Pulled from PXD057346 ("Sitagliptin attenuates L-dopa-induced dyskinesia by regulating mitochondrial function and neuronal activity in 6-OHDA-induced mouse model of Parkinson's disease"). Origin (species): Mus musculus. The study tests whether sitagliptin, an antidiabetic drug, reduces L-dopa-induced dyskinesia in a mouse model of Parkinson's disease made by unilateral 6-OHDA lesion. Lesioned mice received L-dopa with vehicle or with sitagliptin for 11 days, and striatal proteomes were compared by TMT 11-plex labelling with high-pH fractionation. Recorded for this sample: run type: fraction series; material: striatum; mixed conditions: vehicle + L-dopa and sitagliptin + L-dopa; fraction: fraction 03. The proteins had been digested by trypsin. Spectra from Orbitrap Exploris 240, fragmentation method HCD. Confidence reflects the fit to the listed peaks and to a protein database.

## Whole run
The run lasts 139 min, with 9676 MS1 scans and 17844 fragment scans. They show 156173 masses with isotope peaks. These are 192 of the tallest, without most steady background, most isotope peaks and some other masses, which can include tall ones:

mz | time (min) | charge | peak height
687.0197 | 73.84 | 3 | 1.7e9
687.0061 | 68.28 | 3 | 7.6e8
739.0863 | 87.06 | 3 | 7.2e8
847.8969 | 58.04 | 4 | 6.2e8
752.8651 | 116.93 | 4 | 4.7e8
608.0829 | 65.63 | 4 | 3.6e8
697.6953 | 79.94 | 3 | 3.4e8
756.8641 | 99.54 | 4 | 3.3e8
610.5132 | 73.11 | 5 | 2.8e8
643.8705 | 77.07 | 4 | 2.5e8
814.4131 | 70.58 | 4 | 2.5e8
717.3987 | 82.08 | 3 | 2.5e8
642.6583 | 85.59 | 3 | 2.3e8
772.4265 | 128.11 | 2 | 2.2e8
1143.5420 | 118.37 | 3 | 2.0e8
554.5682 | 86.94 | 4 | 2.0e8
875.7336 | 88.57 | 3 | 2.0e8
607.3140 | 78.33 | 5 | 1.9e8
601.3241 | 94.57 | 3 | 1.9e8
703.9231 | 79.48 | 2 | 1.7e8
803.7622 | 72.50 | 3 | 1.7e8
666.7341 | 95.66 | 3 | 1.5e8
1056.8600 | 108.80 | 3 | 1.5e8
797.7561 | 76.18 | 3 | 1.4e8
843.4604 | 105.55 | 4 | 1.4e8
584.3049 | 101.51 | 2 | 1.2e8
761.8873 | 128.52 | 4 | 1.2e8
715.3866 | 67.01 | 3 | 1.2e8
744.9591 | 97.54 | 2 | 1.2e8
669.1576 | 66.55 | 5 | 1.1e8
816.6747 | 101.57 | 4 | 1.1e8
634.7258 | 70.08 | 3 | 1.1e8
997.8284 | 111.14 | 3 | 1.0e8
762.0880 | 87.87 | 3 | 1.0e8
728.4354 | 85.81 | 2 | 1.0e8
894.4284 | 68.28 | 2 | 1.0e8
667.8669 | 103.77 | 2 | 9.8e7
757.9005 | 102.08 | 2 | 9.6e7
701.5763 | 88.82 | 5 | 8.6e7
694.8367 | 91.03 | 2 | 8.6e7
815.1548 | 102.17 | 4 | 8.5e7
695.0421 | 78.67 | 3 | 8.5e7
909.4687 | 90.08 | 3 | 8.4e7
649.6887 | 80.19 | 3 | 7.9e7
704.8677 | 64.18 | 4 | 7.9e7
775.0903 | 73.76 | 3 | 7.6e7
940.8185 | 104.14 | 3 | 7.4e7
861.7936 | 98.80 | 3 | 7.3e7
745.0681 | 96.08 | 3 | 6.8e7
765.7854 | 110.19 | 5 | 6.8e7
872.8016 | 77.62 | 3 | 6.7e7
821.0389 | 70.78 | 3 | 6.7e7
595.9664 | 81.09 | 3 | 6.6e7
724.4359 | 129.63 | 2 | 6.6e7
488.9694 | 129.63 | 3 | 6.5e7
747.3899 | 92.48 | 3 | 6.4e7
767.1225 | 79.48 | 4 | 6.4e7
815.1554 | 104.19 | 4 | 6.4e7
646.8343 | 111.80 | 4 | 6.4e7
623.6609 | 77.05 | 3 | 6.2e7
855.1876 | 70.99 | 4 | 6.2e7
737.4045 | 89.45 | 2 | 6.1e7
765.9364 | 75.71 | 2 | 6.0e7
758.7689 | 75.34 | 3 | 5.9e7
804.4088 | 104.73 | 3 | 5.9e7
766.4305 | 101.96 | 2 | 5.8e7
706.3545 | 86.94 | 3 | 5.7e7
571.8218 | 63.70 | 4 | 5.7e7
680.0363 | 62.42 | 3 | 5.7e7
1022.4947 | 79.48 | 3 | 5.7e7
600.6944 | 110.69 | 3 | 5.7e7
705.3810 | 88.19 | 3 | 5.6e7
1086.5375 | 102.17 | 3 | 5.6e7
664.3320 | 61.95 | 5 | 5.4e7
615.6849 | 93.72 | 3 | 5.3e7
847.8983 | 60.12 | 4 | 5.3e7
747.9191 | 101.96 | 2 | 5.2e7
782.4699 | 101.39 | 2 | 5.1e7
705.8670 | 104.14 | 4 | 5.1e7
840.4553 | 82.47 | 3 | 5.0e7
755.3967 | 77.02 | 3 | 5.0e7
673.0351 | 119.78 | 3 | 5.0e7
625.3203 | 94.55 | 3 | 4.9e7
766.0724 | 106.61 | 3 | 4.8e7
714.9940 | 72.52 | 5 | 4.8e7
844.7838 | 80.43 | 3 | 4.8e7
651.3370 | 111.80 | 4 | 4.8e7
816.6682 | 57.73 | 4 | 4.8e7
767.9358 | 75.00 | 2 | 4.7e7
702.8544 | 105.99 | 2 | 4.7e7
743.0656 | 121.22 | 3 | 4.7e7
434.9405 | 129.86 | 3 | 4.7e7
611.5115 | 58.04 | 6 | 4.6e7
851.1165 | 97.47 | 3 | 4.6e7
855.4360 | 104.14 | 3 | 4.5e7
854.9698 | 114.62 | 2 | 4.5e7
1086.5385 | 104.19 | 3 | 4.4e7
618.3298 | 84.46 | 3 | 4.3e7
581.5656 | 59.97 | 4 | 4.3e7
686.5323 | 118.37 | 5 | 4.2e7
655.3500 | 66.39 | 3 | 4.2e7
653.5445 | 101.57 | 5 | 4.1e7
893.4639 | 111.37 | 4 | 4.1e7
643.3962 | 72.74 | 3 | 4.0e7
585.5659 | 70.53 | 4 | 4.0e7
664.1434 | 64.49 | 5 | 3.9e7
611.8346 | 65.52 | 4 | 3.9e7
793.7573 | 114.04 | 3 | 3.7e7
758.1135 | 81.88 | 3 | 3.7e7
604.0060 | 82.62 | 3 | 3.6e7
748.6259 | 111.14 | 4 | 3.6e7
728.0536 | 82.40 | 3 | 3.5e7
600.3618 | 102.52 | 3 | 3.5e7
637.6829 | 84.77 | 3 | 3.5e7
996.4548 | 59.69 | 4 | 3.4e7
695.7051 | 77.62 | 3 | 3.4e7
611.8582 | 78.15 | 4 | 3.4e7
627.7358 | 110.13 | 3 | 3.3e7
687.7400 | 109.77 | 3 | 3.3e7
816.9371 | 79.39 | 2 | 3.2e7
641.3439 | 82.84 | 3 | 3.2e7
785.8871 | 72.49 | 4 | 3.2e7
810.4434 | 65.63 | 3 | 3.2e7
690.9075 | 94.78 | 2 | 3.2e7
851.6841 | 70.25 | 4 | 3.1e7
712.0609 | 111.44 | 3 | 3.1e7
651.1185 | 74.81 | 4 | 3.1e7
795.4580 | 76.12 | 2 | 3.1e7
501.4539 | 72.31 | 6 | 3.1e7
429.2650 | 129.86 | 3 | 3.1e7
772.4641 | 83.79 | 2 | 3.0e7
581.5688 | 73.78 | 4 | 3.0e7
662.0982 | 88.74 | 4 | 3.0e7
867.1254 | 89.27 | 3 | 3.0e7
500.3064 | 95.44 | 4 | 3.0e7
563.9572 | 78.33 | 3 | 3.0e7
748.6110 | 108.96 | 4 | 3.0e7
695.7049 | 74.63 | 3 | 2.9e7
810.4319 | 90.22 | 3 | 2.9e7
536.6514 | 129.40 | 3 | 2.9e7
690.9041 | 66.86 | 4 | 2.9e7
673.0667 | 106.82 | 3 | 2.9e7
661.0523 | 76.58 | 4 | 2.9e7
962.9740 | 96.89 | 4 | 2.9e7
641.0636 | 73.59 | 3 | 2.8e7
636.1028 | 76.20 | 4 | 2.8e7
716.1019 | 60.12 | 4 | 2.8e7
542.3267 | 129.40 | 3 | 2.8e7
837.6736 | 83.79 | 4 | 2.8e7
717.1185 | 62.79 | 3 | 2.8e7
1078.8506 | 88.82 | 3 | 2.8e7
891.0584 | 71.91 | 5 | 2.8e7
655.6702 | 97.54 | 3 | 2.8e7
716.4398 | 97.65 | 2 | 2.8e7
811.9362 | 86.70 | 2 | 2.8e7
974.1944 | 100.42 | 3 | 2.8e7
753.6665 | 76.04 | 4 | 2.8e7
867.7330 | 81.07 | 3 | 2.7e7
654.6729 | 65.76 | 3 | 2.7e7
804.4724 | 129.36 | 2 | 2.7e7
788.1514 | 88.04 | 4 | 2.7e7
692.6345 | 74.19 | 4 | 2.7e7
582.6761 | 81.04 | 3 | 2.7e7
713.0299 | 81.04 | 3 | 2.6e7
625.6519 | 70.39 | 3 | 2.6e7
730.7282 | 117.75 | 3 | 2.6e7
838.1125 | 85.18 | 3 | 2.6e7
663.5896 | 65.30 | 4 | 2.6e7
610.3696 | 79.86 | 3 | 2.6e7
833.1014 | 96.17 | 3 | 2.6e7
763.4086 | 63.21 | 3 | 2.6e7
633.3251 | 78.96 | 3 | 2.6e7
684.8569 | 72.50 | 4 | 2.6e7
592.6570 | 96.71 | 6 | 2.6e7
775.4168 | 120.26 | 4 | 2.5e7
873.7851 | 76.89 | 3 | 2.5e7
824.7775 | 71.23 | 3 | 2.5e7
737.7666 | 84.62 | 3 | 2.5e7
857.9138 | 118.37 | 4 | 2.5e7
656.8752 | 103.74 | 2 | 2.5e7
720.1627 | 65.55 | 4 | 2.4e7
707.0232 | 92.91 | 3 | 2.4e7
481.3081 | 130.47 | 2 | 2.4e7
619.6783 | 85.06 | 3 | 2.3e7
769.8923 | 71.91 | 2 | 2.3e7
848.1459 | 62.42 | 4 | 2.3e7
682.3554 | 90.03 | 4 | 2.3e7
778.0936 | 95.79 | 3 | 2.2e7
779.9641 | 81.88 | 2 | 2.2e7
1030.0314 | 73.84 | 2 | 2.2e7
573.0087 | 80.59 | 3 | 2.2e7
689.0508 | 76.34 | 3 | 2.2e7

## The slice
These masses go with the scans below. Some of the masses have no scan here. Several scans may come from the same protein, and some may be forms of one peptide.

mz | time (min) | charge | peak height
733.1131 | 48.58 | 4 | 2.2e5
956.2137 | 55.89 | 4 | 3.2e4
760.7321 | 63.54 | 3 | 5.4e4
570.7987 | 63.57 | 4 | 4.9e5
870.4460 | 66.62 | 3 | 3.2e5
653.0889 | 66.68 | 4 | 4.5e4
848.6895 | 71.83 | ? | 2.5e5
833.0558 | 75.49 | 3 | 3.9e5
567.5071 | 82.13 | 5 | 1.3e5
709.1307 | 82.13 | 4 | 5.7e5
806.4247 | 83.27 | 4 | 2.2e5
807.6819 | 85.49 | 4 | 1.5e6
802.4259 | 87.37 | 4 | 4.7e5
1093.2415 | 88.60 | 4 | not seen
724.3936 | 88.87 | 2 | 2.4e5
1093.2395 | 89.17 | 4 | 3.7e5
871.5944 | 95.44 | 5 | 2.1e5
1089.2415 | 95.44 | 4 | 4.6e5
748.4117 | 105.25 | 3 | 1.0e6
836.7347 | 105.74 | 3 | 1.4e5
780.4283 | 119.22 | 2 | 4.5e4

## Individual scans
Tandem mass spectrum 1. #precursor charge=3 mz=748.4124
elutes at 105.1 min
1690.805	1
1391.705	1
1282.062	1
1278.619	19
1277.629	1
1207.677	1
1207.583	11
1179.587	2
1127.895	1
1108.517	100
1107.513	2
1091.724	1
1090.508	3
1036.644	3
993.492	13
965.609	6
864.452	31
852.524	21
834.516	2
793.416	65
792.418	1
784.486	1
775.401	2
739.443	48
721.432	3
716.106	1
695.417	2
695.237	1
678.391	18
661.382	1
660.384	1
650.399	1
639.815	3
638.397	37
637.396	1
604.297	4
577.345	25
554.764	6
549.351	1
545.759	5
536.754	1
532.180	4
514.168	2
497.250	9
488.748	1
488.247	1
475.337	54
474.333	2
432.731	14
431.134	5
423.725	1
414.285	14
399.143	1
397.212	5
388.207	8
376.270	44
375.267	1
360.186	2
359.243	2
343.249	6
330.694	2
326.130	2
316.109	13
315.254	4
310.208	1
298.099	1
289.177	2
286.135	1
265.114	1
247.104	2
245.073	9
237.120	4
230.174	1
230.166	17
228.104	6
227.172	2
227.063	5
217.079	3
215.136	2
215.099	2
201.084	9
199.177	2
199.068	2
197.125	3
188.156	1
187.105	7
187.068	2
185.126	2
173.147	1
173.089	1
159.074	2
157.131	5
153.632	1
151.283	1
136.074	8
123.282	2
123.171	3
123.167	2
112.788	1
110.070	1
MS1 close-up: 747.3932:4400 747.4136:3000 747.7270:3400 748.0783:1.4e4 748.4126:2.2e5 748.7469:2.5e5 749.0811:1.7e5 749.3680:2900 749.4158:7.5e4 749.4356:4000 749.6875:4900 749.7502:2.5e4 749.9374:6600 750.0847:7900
Proposed peptides:
#1 [TMT6plex]-IAYTDAEDVAILTYVK[TMT6plex] (99%)
Assignments: b8 1108.52 | b5 793.42 | y2 475.34 | y4 739.44 | y1 376.27 | y3 638.40 | b6 864.45 | b3 577.35 | y5 852.52 | b10 1278.62 | b4 678.39 | tag ion 230.17 | b2 414.29 | internal DAE 316.11 | b7 993.49 | b9 1207.58 | internal AE 201.08 | internal ED 245.07 | imm. Y 136.07 | internal DV-CO 187.11 | b1 343.25 | y6 965.61 | internal ED-H2O 227.06 | internal DAED 431.13 | internal AI-CO 157.13 | internal YT-CO 237.12 | a1 315.25 | b8-H2O 1090.51 | y7 1036.64 | y4-H2O 721.43 | internal LT-H2O 197.13 | internal TD 217.08 | internal IL-CO 199.18 | internal DV 215.10 | internal DA 187.07 | internal IL 227.17 | internal DA-CO 159.07 | y5-H2O 834.52 | internal TD-H2O 199.07 | a9 1179.59 | y1-NH3 359.24 | internal LT 215.14 | internal AI 185.13 | b5-H2O 775.40 | internal YT-H2O 247.10 | internal DAE-H2O 298.10 | a3 549.35 | internal DVA 286.14 | internal YT 265.11 | a4 650.40 | b11 1391.71 | internal AE-CO 173.09 | b4-H2O 660.38

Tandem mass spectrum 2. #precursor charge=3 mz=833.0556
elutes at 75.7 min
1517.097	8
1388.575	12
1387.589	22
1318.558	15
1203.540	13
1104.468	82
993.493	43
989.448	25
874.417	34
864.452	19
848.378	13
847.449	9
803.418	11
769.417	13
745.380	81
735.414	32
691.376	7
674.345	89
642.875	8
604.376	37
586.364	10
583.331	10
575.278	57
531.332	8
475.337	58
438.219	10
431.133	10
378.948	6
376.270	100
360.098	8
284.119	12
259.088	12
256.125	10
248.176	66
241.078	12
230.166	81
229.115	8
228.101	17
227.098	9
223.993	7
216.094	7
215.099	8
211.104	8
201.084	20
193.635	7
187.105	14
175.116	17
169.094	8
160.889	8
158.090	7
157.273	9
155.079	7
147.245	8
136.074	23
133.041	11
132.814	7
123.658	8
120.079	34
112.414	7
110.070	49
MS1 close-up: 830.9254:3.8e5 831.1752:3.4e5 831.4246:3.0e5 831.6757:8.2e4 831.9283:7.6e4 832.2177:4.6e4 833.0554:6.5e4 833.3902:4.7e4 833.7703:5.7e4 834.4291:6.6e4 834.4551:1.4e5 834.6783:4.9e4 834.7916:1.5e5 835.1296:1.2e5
Proposed peptides:
#1 [TMT6plex]-ETDVAEDDVDSVEEMEVK[TMT6plex] (99%)
Assignments: y1 376.27 | b4 674.35 | b8 1104.47 | tag ion 230.17 | b5 745.38 | y2 475.34 | b3 575.28 | y6 993.49 | y3 604.38 | b6 874.42 | y4 735.41 | b7 989.45 | b11-H2O 1387.59 | internal AE 201.08 | y5 864.45 | b10 1318.56 | internal SV 187.11 | b9 1203.54 | internal EE-H2O 241.08 | internal EE 259.09 | y3-H2O 586.36 | internal AEDD 431.13 | internal DV 215.10 | internal SV-H2O 169.09 | internal VE-H2O 211.10 | internal VE 229.12 | internal EDD 360.10

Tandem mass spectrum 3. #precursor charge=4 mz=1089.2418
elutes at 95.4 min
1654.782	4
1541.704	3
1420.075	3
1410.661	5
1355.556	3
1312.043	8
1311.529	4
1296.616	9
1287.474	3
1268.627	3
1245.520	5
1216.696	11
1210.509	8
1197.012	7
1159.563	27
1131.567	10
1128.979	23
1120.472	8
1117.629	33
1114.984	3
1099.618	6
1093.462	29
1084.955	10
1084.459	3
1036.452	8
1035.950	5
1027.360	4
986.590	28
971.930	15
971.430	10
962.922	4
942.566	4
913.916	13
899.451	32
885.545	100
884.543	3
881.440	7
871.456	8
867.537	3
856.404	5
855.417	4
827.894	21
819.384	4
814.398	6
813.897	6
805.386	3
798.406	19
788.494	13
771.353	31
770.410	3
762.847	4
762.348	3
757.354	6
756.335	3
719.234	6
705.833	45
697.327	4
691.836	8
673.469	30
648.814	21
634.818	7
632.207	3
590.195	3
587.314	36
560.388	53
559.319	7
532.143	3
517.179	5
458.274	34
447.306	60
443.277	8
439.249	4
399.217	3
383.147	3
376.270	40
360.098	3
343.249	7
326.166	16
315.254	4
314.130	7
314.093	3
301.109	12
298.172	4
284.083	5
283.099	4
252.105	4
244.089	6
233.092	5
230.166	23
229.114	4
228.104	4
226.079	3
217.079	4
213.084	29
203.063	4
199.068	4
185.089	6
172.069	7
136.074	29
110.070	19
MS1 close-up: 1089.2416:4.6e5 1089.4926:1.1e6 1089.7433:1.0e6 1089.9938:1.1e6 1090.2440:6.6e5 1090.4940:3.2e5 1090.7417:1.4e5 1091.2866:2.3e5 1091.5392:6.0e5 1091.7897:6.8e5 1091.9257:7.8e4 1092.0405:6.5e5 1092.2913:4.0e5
Proposed peptides:
#1 [TMT6plex]-IDEPNTPYHNMIGDDEDAYSDSEGNEVMTPDILAK[TMT6plex] (99%)
Assignments: y6 885.55 | y2 447.31 | y3 560.39 | b10++ 705.83 | y1 376.27 | b3 587.31 | b2 458.27 | y8 1117.63 | b6 899.45 | b11++ 771.35 | y4 673.47 | b17++ 1093.46 | imm. Y 136.07 | internal PD 213.08 | y7 986.59 | b8 1159.56 | b18++ 1128.98 | tag ion 230.17 | b9++ 648.81 | b12++ 827.89 | b5 798.41 | imm. H 110.07 | internal PDI 326.17 | b15++ M+1 971.93 | b14++ 913.92 | y5 788.49 | internal EGN 301.11 | y9 1216.70 | b17-NH3++ 1084.96 | b15++ 971.43 | a8 1131.57 | b9 1296.62 | a6 871.46 | b16++ M+1 1036.45 | y6++ 443.28 | b18-NH3++ 1120.47 | b19++ 1210.51 | internal TPD 314.13 | internal GN 172.07 | y8++ 559.32 | b1 343.25 | b6-H2O 881.44 | internal NE 244.09 | internal PD-CO 185.09 | y8-H2O 1099.62 | internal MT 233.09 | b16++ 1035.95 | b20-NH3++ 1245.52 | b10 1410.66 | b13++ 856.40 | internal SE 217.08 | b12 1654.78 | b11-NH3++ 762.85 | internal EV 229.11 | internal PDIL 439.25 | internal EGN-H2O 283.10 | internal HN 252.11 | b21++ 1311.53 | b15-NH3++ 962.92 | b10-NH3++ 697.33 | b12-NH3++ 819.38 | internal SE-H2O 199.07 | internal SD 203.06 | a1 315.25 | b11-H2O++ 762.35 | internal DDE 360.10 | internal PYHNMI 756.34 | b11 1541.70 | a9 1268.63 | y6-H2O 867.54 | internal NE-H2O 226.08 | a5 770.41 | b17-H2O++ 1084.46

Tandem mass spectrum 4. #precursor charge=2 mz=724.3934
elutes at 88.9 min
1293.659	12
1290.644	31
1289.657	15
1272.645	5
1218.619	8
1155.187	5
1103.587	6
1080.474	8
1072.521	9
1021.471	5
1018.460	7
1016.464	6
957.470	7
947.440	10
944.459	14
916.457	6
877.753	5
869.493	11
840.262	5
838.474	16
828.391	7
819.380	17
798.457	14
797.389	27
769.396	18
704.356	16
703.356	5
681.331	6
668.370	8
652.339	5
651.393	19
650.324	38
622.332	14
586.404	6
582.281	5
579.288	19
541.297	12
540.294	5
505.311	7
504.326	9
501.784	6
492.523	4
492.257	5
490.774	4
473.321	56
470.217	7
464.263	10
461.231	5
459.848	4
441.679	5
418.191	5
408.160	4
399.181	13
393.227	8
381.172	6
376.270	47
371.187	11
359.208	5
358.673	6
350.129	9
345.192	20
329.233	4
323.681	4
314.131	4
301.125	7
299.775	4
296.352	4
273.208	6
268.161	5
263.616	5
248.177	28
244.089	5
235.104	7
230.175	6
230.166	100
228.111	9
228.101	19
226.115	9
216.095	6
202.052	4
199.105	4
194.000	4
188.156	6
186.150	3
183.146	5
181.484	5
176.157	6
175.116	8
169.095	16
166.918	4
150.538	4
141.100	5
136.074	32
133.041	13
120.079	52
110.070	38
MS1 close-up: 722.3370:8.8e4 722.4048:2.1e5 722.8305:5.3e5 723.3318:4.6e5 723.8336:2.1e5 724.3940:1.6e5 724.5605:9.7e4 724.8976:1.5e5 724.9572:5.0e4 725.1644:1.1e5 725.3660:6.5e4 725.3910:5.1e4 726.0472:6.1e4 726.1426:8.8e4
Proposed peptides:
#1 [TMT6plex]-DFSAFFQK[TMT6plex] (99%)
Assignments: tag ion 230.17 | imm. F 120.08 | y1 376.27 | b4 650.32 | b5 797.39 | b1 345.19 | y3 651.39 | b3 579.29 | a5 769.40 | b6 944.46 | a4 622.33 | y4 798.46 | y5 869.49 | a2 464.26 | b7 1072.52 | y2 504.33 | y7 1103.59 | a6 916.46 | b2 492.26

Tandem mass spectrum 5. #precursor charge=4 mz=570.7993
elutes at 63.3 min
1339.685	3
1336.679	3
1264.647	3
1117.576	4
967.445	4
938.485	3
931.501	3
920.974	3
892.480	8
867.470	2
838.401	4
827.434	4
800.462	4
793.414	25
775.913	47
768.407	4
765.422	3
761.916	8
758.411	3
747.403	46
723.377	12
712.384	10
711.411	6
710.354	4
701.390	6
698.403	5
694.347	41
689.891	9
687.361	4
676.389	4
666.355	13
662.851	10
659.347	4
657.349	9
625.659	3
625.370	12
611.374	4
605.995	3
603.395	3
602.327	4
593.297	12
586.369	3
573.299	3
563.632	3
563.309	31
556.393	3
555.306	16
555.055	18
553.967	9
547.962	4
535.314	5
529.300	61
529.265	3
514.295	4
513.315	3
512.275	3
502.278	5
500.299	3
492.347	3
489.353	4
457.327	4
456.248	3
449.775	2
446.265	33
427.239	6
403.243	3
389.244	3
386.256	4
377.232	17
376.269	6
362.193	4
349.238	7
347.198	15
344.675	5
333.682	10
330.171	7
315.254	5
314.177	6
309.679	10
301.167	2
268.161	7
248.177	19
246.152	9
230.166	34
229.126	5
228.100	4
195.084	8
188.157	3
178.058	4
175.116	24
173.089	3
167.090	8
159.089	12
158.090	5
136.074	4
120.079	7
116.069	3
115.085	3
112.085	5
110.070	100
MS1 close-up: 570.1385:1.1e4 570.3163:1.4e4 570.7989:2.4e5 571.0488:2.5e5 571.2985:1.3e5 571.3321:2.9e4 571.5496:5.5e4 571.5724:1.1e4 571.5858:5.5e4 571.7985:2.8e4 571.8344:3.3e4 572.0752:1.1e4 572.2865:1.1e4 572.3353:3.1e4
Proposed peptides:
#1 [TMT6plex]-FWMVVK[TMT6plex]EDGHM[Oxidation]VTAR (99%)
Assignments: imm. H 110.07 | y5-CH4SO 529.30 | b9++ 775.91 | b8++ 747.40 | b3 694.35 | tag ion 230.17 | y4 446.27 | b2 563.31 | b4 793.41 | y1 175.12 | b1 377.23 | y3 347.20 | a3 666.36 | y7-CH4SO 723.38 | imm. W 159.09 | y5 593.30 | b6++ 625.37 | b7++ 689.89 | y2 246.15 | internal GH 195.08 | internal GH-CO 167.09 | b5 892.48 | y3-NH3 330.17 | imm. F 120.08 | a1 349.24 | internal VK[TMT6plex]ED 701.39 | y2-NH3 229.13 | y1-NH3 158.09 | a2 535.31 | imm. R-NH3 112.09 | y9-CH4SO 967.45 | y8-CH4SO 838.40 | internal K[TMT6plex]ED 602.33 | internal VK[TMT6plex] 457.33 | internal K[TMT6plex]EDG 659.35 | internal VVK[TMT6plex] 556.39 | internal TA 173.09 | y13+++ 573.30 | a4 765.42 | internal VK[TMT6plex]E 586.37

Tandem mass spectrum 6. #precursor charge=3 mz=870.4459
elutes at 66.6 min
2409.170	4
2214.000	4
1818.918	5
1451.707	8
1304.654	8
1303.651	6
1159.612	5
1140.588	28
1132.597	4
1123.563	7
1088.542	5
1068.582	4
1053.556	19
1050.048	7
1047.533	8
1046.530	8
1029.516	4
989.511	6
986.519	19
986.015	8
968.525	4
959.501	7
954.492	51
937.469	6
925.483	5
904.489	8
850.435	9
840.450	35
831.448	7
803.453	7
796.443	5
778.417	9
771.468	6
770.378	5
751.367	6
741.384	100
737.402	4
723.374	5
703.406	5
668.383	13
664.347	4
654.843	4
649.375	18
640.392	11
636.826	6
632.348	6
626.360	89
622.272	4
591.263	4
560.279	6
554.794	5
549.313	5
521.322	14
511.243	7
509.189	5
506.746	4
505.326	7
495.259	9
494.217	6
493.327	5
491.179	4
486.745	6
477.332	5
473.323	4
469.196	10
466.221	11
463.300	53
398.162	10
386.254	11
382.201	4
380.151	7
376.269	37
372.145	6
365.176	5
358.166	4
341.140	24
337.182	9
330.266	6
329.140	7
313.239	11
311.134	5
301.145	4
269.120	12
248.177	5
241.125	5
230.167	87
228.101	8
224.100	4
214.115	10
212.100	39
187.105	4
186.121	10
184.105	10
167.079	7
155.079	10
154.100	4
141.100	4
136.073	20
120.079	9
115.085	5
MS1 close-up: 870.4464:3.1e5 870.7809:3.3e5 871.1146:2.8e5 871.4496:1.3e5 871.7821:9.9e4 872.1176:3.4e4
Proposed peptides:
#1 LGPNEQYK[TMT6plex]FYSVNVDYSK[TMT6plex] (99%)
Assignments: y4 741.38 | y3 626.36 | tag ion 230.17 | y2 463.30 | y6 954.49 | y1 376.27 | y5 840.45 | y8 1140.59 | internal PNE 341.14 | imm. Y 136.07 | y12++ M+1 986.52 | y7 1053.56 | internal QYK[TMT6plex] 649.38 | internal YK[TMT6plex]F 668.38 | internal GPN 269.12 | internal PNEQ 469.20 | internal FYS 398.16 | internal EQYK[TMT6plex] 778.42 | imm. F 120.08 | y11++ 904.49 | y9 M+1 1304.65 | y12++ 986.02 | internal YK[TMT6plex]FY 831.45 | b5 511.24 | internal NVD 329.14 | y8-NH3 1123.56 | y13++ 1050.05 | y9 1303.65 | b5-NH3 494.22 | y6-NH3 937.47 | internal PNEQYK[TMT6plex] 989.51 | internal NEQ 372.15 | b4-NH3 365.18 | internal QYK[TMT6plex]F 796.44 | b8 1159.61 | y4-H2O 723.37 | b11-NH3++ 770.38 | b6-NH3 622.27 | internal SVN 301.15 | b4 382.20

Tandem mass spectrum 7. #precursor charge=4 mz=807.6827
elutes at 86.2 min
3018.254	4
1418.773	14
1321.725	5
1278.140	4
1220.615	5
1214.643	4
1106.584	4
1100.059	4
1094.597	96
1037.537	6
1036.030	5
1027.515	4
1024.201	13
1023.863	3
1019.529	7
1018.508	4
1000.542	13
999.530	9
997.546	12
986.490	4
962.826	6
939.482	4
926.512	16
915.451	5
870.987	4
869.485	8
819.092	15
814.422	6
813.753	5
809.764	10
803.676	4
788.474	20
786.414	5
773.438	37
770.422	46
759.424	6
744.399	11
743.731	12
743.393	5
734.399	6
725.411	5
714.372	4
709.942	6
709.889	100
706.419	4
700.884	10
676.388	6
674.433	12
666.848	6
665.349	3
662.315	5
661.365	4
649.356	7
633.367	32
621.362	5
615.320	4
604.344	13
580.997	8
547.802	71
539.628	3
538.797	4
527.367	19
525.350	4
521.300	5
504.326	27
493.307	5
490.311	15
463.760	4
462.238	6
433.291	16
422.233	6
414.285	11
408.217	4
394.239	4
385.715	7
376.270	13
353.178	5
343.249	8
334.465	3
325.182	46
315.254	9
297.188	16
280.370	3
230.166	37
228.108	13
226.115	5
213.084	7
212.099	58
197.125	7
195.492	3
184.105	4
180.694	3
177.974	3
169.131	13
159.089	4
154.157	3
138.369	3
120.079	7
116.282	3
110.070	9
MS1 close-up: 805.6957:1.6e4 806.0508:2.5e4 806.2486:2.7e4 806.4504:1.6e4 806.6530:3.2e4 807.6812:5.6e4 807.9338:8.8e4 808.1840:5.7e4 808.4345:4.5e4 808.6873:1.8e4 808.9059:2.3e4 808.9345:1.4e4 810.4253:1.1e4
Proposed peptides:
#1 [TMT6plex]-LALFNPDVSWDRK[TMT6plex]NNPEPWNK[TMT6plex] (99%)
Assignments: tag ion 230.17 | y4 773.44 | b5 788.47 | b3 527.37 | b17+++ 819.09 | y2 490.31 | y1 376.27 | b7 1000.54 | b15+++ 743.73 | b4 674.43 | b2 414.29 | y6 999.53 | a1 315.25 | y10+++ 581.00 | b1 343.25 | imm. F 120.08 | y3 676.39 | y14+++ 743.39 | y16++ 1220.62 | y10++ 870.99 | imm. W 159.09 | b15-NH3++ 1106.58

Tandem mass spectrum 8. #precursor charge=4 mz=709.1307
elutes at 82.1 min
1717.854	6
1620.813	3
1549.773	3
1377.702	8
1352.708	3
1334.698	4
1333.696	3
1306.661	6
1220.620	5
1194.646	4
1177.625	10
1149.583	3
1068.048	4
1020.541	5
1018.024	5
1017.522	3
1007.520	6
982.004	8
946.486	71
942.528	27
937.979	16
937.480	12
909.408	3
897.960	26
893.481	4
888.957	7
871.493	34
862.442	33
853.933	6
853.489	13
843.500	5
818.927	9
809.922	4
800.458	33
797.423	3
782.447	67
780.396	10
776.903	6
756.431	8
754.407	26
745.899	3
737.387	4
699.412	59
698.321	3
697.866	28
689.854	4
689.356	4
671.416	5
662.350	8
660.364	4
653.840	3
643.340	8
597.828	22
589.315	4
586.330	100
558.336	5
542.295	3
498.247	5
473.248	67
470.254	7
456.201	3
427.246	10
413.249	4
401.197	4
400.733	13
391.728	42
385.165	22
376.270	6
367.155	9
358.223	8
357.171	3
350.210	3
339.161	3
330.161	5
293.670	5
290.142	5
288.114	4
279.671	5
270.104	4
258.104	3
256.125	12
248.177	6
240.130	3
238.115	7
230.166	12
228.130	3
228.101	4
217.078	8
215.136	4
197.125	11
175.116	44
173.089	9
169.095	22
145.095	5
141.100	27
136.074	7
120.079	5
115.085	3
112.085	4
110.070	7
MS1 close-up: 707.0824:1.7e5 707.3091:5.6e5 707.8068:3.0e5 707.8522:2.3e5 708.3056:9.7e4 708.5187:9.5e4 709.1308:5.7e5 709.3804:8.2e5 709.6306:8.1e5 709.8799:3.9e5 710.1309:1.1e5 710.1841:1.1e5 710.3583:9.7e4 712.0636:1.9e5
Proposed peptides:
#1 [TMT6plex]-QDLLTAAPASEIAEGLNLHTIRDR (99%)
Assignments: b3 586.33 | y17++ 946.49 | b5-H2O 782.45 | b2 473.25 | b4 699.41 | y1 175.12 | b6 871.49 | y15++ 862.44 | b5 800.46 | y12++ 697.87 | internal AP-CO 141.10 | b7 942.53 | y16++ 897.96 | y13++ 754.41 | internal AP 169.10 | y10++ 597.83 | internal PASE 385.17 | y17-NH3++ 937.98 | b6-H2O 853.49 | y17-H2O++ 937.48 | internal PAS 256.13 | tag ion 230.17 | internal LT-H2O 197.13 | y6-NH3 780.40 | y10-NH3 1177.63 | internal TA 173.09 | y14++ 818.93 | y18++ 982.00 | y12-NH3 1377.70 | internal SE 217.08 | b1 358.22 | y11++ 662.35 | y5-NH3 643.34 | imm. H 110.07 | internal PAS-H2O 238.12 | y16-H2O++ 888.96 | y11-NH3 1306.66 | y8-NH3 1007.52 | y15-NH3++ 853.93 | a6 843.50 | a3 558.34 | internal SEI 330.16 | internal PASEI 498.25 | a4 671.42 | y2 290.14 | internal TA-CO 145.10 | y19++ M+1 1018.02 | y10-NH3++ 589.32 | y10 1194.65 | y12-NH3++ M+1 689.85 | imm. R-NH3 112.09 | internal LT 215.14 | internal ASE 288.11 | internal ASE-H2O 270.10 | internal ASEI 401.20 | y5 660.36 | y20++ 1068.05 | y14-H2O++ 809.92 | y7-NH3 893.48 | y12-NH3++ 689.36 | internal AEG 258.10 | y13-NH3++ 745.90 | y11-NH3++ 653.84 | y4-NH3 542.30 | internal AAP 240.13 | y6 797.42 | y19++ 1017.52 | internal LN 228.13

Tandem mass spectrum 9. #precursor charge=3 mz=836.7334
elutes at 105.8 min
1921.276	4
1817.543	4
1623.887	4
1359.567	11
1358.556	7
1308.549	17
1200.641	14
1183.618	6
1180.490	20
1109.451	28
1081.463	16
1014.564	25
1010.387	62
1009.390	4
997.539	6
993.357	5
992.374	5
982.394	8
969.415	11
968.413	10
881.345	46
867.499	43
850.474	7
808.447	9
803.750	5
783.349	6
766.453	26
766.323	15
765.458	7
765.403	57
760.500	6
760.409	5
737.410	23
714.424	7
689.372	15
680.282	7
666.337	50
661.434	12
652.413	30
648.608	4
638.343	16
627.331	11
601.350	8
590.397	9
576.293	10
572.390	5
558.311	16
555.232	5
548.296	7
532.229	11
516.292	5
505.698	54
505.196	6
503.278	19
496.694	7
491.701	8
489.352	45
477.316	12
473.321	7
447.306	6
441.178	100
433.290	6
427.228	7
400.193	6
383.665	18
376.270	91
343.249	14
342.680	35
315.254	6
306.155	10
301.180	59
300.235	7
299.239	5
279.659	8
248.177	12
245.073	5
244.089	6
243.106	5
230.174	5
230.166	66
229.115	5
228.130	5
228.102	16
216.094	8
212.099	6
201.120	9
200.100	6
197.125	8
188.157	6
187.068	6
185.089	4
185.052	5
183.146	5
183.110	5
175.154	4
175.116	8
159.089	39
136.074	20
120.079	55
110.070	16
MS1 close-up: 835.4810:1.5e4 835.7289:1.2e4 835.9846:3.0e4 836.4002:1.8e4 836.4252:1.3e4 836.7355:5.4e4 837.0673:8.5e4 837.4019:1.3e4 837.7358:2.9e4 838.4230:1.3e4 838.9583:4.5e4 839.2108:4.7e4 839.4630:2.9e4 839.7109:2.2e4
Proposed peptides:
#1 [TMT6plex]-GRDC[Trioxidation]GDEVAQWFTNYLK[TMT6plex] (90%)
Assignments: b6++ 441.18 | y1 376.27 | tag ion 230.17 | b7 1010.39 | imm. F 120.08 | b7++ 505.70 | b6 881.35 | y2 489.35 | y5 867.50 | imm. W 159.09 | y3 652.41 | b8 1109.45 | y4 766.45 | y6 1014.56 | imm. Y 136.07 | b9 1180.49 | b5++ 383.67 | b10 1308.55 | a8 1081.46 | b3 558.31 | b5 766.32 | y7 1200.64 | internal EV-CO 201.12 | b3++ 279.66 | internal TN 216.09 | a7 982.39 | y5-NH3 850.47 | b7-H2O++ 496.69 | y7-NH3 1183.62 | internal AQ 200.10 | y6-NH3 997.54 | b8++ 555.23 | b7-NH3 993.36 | b7-H2O 992.37 | internal DE 245.07 | internal EV 229.12

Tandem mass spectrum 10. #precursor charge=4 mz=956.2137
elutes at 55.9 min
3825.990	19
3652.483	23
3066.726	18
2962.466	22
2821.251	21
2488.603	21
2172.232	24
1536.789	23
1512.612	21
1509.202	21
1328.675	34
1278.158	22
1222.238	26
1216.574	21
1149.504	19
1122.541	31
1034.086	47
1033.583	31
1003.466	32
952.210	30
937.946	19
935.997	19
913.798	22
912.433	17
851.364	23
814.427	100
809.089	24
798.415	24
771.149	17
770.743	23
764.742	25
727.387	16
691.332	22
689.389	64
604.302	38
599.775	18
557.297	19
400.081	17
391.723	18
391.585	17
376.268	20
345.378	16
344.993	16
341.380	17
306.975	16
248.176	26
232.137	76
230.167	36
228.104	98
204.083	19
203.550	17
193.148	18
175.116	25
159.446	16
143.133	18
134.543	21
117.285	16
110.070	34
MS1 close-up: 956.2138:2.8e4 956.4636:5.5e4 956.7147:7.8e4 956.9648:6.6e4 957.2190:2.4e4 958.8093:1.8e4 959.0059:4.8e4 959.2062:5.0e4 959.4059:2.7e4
Proposed peptides:
#1 [TMT6plex]-GSTESC[Carbamidomethyl]NTTTEDEDLK[TMT6plex]AAPLRTGN[Deamidated]GSLVPEGR (90%)
Assignments: y8 814.43 | y2 232.14 | y18+++ 689.39 | y18++ M+1 1034.09 | b4 604.30 | tag ion 230.17 | b24+++ 1003.47 | y18++ 1033.58 | y1 175.12 | y21+++ 809.09 | y16++ 798.42 | b6 851.36 | y20+++ 770.74 | b5 691.33 | b12 1512.61 | b31+++ 1216.57 | y5 557.30 | y9-NH3 912.43 | y14++ 727.39

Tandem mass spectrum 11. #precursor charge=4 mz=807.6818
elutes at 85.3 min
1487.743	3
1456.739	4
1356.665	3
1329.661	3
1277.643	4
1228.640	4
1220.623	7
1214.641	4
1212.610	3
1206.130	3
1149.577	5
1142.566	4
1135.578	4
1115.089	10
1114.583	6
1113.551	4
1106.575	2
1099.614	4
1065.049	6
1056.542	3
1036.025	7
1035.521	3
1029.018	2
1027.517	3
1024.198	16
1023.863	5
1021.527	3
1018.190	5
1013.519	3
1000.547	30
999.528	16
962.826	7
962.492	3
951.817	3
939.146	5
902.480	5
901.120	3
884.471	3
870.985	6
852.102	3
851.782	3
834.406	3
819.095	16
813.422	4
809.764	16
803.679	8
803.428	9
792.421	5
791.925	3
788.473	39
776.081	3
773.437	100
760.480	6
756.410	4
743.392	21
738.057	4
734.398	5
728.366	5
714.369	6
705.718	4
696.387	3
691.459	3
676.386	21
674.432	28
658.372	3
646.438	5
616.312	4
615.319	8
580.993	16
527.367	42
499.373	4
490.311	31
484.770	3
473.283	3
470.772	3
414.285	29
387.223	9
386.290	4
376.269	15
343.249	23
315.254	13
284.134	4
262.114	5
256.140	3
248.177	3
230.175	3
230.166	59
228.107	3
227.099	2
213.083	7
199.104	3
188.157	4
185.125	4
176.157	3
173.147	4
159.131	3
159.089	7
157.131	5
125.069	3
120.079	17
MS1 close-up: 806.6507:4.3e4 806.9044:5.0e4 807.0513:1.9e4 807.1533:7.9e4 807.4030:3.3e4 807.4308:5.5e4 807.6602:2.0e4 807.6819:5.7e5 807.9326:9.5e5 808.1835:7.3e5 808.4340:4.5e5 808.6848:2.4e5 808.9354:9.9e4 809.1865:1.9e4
Same precursor as scan 7. The peaks in common include scan 7's y2, y3, y4, y6, y10++, y10+++, y14+++ and y16++.
Proposed peptides:
#1 [TMT6plex]-LALFNPDVSWDRK[TMT6plex]NNPEPWNK[TMT6plex] (99%)
Assignments: y4 773.44 | tag ion 230.17 | b3 527.37 | b5 788.47 | y2 490.31 | b7 1000.55 | b2 414.29 | b4 674.43 | b1 343.25 | y14+++ 743.39 | y3 676.39 | imm. F 120.08 | b17+++ 819.10 | y6 999.53 | y10+++ 580.99 | y1 376.27 | a1 315.25 | b15++ 1115.09 | y4++ 387.22 | precursor-NH3++++ 803.43 | precursor-NH3++++ M+1 803.68 | y16++ 1220.62 | internal PD 213.08 | imm. W 159.09 | y20+++ M+1 962.83 | y14++ 1114.58 | y10++ 870.99 | a5 760.48 | y13++ 1065.05 | a4 646.44 | internal AL-CO 157.13 | internal FN 262.11 | y5 902.48 | a3 499.37 | a2 386.29 | internal AL 185.13 | b14+++ 705.72 | y4-NH3 756.41 | y17++ 1277.64 | internal PW 284.13 | b8 1099.61 | b12-H2O++ 813.42 | y2-NH3 473.28 | b11 1487.74 | b16+++ 776.08 | y18+++ 901.12 | y13-NH3++ 1056.54 | y5-H2O 884.47 | y12++ 1021.53 | y17+++ 852.10 | internal PE-CO 199.10 | y3-H2O 658.37 | internal PW-CO 256.14 | y20+++ 962.49 | internal PE 227.10 | b15-NH3++ 1106.58

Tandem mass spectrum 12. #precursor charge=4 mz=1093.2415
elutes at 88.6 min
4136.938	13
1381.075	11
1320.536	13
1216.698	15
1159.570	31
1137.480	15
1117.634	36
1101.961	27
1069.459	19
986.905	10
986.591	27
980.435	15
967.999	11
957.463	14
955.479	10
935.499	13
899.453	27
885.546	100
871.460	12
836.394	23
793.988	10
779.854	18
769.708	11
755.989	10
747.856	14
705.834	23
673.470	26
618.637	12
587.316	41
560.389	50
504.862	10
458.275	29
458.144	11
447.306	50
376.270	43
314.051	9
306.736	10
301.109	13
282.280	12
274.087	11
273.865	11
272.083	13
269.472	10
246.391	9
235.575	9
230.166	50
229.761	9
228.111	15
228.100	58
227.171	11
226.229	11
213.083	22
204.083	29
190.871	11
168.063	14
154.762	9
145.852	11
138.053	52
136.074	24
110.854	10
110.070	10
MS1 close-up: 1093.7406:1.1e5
Relative to scan 3, this peptide measures about 16.00 Da heavier. Shared peaks include scan 3's y1, y2, y3, y4, y6, y7, y8 and y9.
Proposed peptides:
#1 [TMT6plex]-IDEPNTPYHNM[Oxidation]IGDDEDAYSDSEGNEVMTPDILAK[TMT6plex] (90%)
Assignments: y6 885.55 | y3 560.39 | tag ion 230.17 | y2 447.31 | y1 376.27 | b3 587.32 | y8 1117.63 | b8 1159.57 | b2 458.28 | b6 899.45 | y7 986.59 | y4 673.47 | imm. Y 136.07 | b10++ 705.83 | internal PD 213.08 | y9 1216.70 | internal EGN 301.11 | a6 871.46 | internal IL 227.17 | imm. H 110.07

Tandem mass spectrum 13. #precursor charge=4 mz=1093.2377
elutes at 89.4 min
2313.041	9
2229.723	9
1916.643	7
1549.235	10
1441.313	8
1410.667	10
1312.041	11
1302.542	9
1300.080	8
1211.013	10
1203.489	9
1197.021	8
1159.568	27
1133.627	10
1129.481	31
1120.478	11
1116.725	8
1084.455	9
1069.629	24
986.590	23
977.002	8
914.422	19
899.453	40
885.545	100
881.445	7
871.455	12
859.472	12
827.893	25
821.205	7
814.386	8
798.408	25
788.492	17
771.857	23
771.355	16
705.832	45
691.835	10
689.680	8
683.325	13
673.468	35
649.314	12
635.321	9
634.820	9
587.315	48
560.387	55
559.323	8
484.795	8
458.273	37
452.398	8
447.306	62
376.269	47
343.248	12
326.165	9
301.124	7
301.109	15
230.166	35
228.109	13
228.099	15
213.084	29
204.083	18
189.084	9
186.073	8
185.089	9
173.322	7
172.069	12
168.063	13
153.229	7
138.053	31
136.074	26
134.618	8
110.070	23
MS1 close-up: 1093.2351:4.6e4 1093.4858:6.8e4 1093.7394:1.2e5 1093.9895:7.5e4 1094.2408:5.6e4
The same precursor as scan 12. A modification may sit on another residue here, which would move the fragments between the two sites. The peaks in common include that scan's b8, b10++, y1, y2, y3, y4, y6 and y7.
Proposed peptides:
#1 [TMT6plex]-IDEPNTPYHNMIGDDEDAYSDSEGNEVM[Oxidation]TPDILAK[TMT6plex] (90%)
Assignments: y6 885.55 | y2 447.31 | y3 560.39 | b3 587.32 | y1 376.27 | b10++ 705.83 | b6 899.45 | b2 458.27 | tag ion 230.17 | y4 673.47 | internal PD 213.08 | b8 1159.57 | imm. Y 136.07 | b12++ 827.89 | b5 798.41 | y8-CH4SO 1069.63 | b11++ M+1 771.86 | imm. H 110.07 | y7 986.59 | y5 788.49 | b11++ 771.36 | internal EGN 301.11 | b1 343.25 | internal GN 172.07 | a6 871.46 | b18-NH3++ 1120.48 | b10 1410.67 | y8 1133.63 | internal PD-CO 185.09 | b21-H2O++ 1302.54 | b17-H2O++ 1084.46 | internal PDI 326.17 | y7-H2O++ 484.80 | a3 559.32 | internal YH 301.12 | b6-H2O 881.45

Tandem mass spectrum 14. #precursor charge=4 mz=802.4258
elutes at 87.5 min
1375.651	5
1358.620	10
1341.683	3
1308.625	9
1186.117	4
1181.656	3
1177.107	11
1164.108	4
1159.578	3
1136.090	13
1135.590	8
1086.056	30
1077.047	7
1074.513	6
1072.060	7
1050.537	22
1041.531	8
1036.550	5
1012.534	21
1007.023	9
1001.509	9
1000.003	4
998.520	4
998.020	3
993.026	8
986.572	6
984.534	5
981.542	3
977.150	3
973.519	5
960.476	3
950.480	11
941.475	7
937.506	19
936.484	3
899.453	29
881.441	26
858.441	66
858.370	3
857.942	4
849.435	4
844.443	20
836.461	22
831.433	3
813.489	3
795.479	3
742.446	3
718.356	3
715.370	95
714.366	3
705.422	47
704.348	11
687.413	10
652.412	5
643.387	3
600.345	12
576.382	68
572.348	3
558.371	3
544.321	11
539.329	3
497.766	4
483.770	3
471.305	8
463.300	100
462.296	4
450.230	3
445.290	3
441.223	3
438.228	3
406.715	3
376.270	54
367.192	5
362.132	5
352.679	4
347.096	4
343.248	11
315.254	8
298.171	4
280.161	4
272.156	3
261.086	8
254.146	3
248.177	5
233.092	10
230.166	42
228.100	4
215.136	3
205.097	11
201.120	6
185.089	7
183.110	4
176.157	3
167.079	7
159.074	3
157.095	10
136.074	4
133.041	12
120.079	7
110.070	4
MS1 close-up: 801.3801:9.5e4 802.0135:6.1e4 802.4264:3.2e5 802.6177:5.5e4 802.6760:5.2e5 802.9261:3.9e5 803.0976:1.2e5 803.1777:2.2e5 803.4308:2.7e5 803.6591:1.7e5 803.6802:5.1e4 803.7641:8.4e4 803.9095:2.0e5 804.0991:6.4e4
Proposed peptides:
#1 [TMT6plex]-IQEDPSLC[Carbamidomethyl]GEK[TMT6plex]PSISAVTMELSK[TMT6plex] (99%)
Assignments: y2 463.30 | b4 715.37 | y3 576.38 | b11++ 858.44 | y1 376.27 | y4 705.42 | tag ion 230.17 | b16++ 1086.06 | b6 899.45 | b6-H2O 881.44 | y5 836.46 | b15++ 1050.54 | b7 1012.53 | y6 937.51 | b17++ M+1 1136.09 | b3 600.35 | imm. C(cam) 133.04 | b1 343.25 | internal GEK[TMT6plex] 544.32 | b13++ 950.48 | internal TM-CO 205.10 | internal C[Carbamidomethyl]GEK[TMT6plex] 704.35 | b18-H2O++ 1177.11 | internal PS-CO 157.10 | b10 1358.62 | internal TM 233.09 | y4-H2O 687.41 | b14++ 1007.02 | internal ME 261.09 | b15-H2O++ 1041.53 | b2 471.31 | b17++ 1135.59 | a1 315.25 | internal PS-H2O 167.08 | b13-H2O++ 941.48 | internal PS 185.09 | b16-H2O++ 1077.05 | internal SL 201.12 | a7 984.53 | internal TME 362.13 | b18++ 1186.12 | internal PSL-H2O 280.16 | b11-H2O++ 849.44 | internal PSL 298.17 | internal SL-H2O 183.11 | b14-H2O++ M+1 998.52 | internal C[Carbamidomethyl]GE 347.10 | internal ISA-H2O 254.15 | internal ISA 272.16 | b14-H2O++ 998.02 | y19+++ 831.43 | internal SA 159.07 | y2-H2O 445.29 | a3 572.35 | y3-H2O 558.37

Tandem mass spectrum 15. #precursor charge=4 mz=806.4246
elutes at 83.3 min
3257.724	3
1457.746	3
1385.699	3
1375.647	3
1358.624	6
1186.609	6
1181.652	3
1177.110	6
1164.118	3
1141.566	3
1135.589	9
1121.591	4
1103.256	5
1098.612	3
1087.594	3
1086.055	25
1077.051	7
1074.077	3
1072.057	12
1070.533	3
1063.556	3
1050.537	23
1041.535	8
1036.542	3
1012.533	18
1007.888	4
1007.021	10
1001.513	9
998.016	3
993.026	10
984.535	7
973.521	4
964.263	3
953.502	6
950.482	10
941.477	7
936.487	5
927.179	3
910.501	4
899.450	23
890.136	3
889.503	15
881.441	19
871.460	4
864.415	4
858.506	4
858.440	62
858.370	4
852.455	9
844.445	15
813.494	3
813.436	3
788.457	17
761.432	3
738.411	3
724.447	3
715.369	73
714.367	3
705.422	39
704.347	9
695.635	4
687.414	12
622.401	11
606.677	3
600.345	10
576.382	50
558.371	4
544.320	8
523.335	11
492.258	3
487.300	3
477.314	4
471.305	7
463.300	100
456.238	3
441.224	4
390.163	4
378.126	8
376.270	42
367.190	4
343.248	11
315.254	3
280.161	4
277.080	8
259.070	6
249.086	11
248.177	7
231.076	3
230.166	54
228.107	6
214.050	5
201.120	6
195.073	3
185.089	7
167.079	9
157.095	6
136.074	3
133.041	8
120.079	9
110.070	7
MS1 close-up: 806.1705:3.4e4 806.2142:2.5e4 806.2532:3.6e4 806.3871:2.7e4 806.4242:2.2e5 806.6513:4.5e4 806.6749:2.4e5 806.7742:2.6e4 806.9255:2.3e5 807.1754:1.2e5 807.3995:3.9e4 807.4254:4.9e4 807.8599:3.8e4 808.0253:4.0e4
Against scan 14, this peptide measures about 16.00 Da heavier. Recurring here: that scan's b14++, b15++, b16++, b17++, y1, y2, y3 and y4. Shifted by that mass: that scan's y5 to 852.46, y6 to 953.50.
Proposed peptides:
#1 [TMT6plex]-IQEDPSLC[Carbamidomethyl]GEK[TMT6plex]PSISAVTM[Oxidation]ELSK[TMT6plex] (99%)
Assignments: y2 463.30 | b4 715.37 | b11++ 858.44 | tag ion 230.17 | y3 576.38 | y1 376.27 | y4 705.42 | b16++ 1086.06 | b6 899.45 | b15++ 1050.54 | b6-H2O 881.44 | b7 1012.53 | y5-CH4SO 788.46 | y6-CH4SO 889.50 | y4-H2O 687.41 | internal TM[Oxidation] 249.09 | b1 343.25 | b13++ 950.48 | b14++ 1007.02 | b3 600.35 | b17++ 1135.59 | internal C[Carbamidomethyl]GEK[TMT6plex] 704.35 | internal PS-H2O 167.08 | y5 852.46 | b15-H2O++ 1041.54 | internal M[Oxidation]E 277.08 | internal TM[Oxidation]E 378.13 | internal GEK[TMT6plex] 544.32 | imm. C(cam) 133.04 | b16-H2O++ 1077.05 | b13-H2O++ 941.48 | b2 471.31 | a7 984.54 | internal PS 185.09 | b18-H2O++ 1177.11 | b10 1358.62 | y6 953.50 | internal PS-CO 157.10 | internal SL 201.12 | internal M[Oxidation]E-H2O 259.07 | y3-H2O 558.37 | internal M[Oxidation]EL 390.16 | a6 871.46 | a1 315.25 | b14-H2O++ 998.02 | internal PSISA 456.24 | internal TM[Oxidation]-H2O 231.08 | internal EK[TMT6plex] 487.30

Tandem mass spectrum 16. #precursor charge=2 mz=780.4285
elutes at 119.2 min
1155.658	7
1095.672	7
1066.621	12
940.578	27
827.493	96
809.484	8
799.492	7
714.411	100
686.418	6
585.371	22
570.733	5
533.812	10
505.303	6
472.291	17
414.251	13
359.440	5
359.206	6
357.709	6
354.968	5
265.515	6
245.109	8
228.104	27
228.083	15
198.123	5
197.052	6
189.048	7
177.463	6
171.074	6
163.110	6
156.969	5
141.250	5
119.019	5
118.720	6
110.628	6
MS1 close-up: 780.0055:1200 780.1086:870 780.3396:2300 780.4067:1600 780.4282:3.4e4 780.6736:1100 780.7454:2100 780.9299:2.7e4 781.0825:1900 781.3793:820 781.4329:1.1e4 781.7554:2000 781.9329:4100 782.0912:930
Proposed peptides:
#1 [TMT6plex]-ERTSNASLLPSR (75%)
Assignments: y5 585.37 | y4 472.29 | b1 359.21

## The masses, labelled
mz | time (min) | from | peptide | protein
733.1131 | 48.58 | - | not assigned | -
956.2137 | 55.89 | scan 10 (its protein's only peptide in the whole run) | [TMT6plex]-GSTESC[Carbamidomethyl]NTTTEDEDLK[TMT6plex]AAPLRTGN[Deamidated]GSLVPEGR | Camk2g (rests on one peptide)
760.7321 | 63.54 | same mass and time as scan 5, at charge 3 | [TMT6plex]-FWMVVK[TMT6plex]EDGHM[Oxidation]VTAR | Mtarc2
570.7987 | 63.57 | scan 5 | [TMT6plex]-FWMVVK[TMT6plex]EDGHM[Oxidation]VTAR | Mtarc2
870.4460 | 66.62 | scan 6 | LGPNEQYK[TMT6plex]FYSVNVDYSK[TMT6plex] | Ndufa4
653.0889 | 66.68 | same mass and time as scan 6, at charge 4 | LGPNEQYK[TMT6plex]FYSVNVDYSK[TMT6plex] | Ndufa4
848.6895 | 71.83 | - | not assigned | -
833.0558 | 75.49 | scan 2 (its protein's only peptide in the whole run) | [TMT6plex]-ETDVAEDDVDSVEEMEVK[TMT6plex] | Tsr2 (rests on one peptide)
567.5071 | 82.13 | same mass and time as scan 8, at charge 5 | [TMT6plex]-QDLLTAAPASEIAEGLNLHTIRDR | Arl3
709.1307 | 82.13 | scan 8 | [TMT6plex]-QDLLTAAPASEIAEGLNLHTIRDR | Arl3
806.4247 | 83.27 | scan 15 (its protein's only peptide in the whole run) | [TMT6plex]-IQEDPSLC[Carbamidomethyl]GEK[TMT6plex]PSISAVTM[Oxidation]ELSK[TMT6plex] | Commd9 (rests on one peptide)
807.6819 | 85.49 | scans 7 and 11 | [TMT6plex]-LALFNPDVSWDRK[TMT6plex]NNPEPWNK[TMT6plex] | Ndufa4
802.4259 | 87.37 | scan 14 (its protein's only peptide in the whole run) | [TMT6plex]-IQEDPSLC[Carbamidomethyl]GEK[TMT6plex]PSISAVTMELSK[TMT6plex] | Commd9 (rests on one peptide)
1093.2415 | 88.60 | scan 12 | [TMT6plex]-IDEPNTPYHNM[Oxidation]IGDDEDAYSDSEGNEVMTPDILAK[TMT6plex] | Ppp1r2
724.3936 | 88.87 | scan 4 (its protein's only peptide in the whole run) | [TMT6plex]-DFSAFFQK[TMT6plex] | Letm1 (rests on one peptide)
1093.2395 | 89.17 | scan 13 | [TMT6plex]-IDEPNTPYHNMIGDDEDAYSDSEGNEVM[Oxidation]TPDILAK[TMT6plex] | Ppp1r2
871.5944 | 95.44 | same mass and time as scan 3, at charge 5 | [TMT6plex]-IDEPNTPYHNMIGDDEDAYSDSEGNEVMTPDILAK[TMT6plex] | Ppp1r2
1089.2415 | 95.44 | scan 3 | [TMT6plex]-IDEPNTPYHNMIGDDEDAYSDSEGNEVMTPDILAK[TMT6plex] | Ppp1r2
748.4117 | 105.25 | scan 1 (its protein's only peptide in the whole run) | [TMT6plex]-IAYTDAEDVAILTYVK[TMT6plex] | Terf2ip (rests on one peptide)
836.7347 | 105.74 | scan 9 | [TMT6plex]-GRDC[Trioxidation]GDEVAQWFTNYLK[TMT6plex] | Mtarc2
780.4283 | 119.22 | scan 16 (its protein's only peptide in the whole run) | [TMT6plex]-ERTSNASLLPSR (uncertain) | Uncharacterized protein (Q9CUM3), if the peptide is right (rests on one peptide)

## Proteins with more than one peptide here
- Scans 5 and 9: 2 peptides of Mitochondrial amidoxime reducing component 2 (Mtarc2, Q922Q1). These scans cover residues 92-106 and 157-173 of its 338 residues.
- Scans 6, 7 and 11: 2 peptides of Cytochrome c oxidase subunit NDUFA4 (Ndufa4, Q62425). These scans cover residues 36-74 of its 82 residues.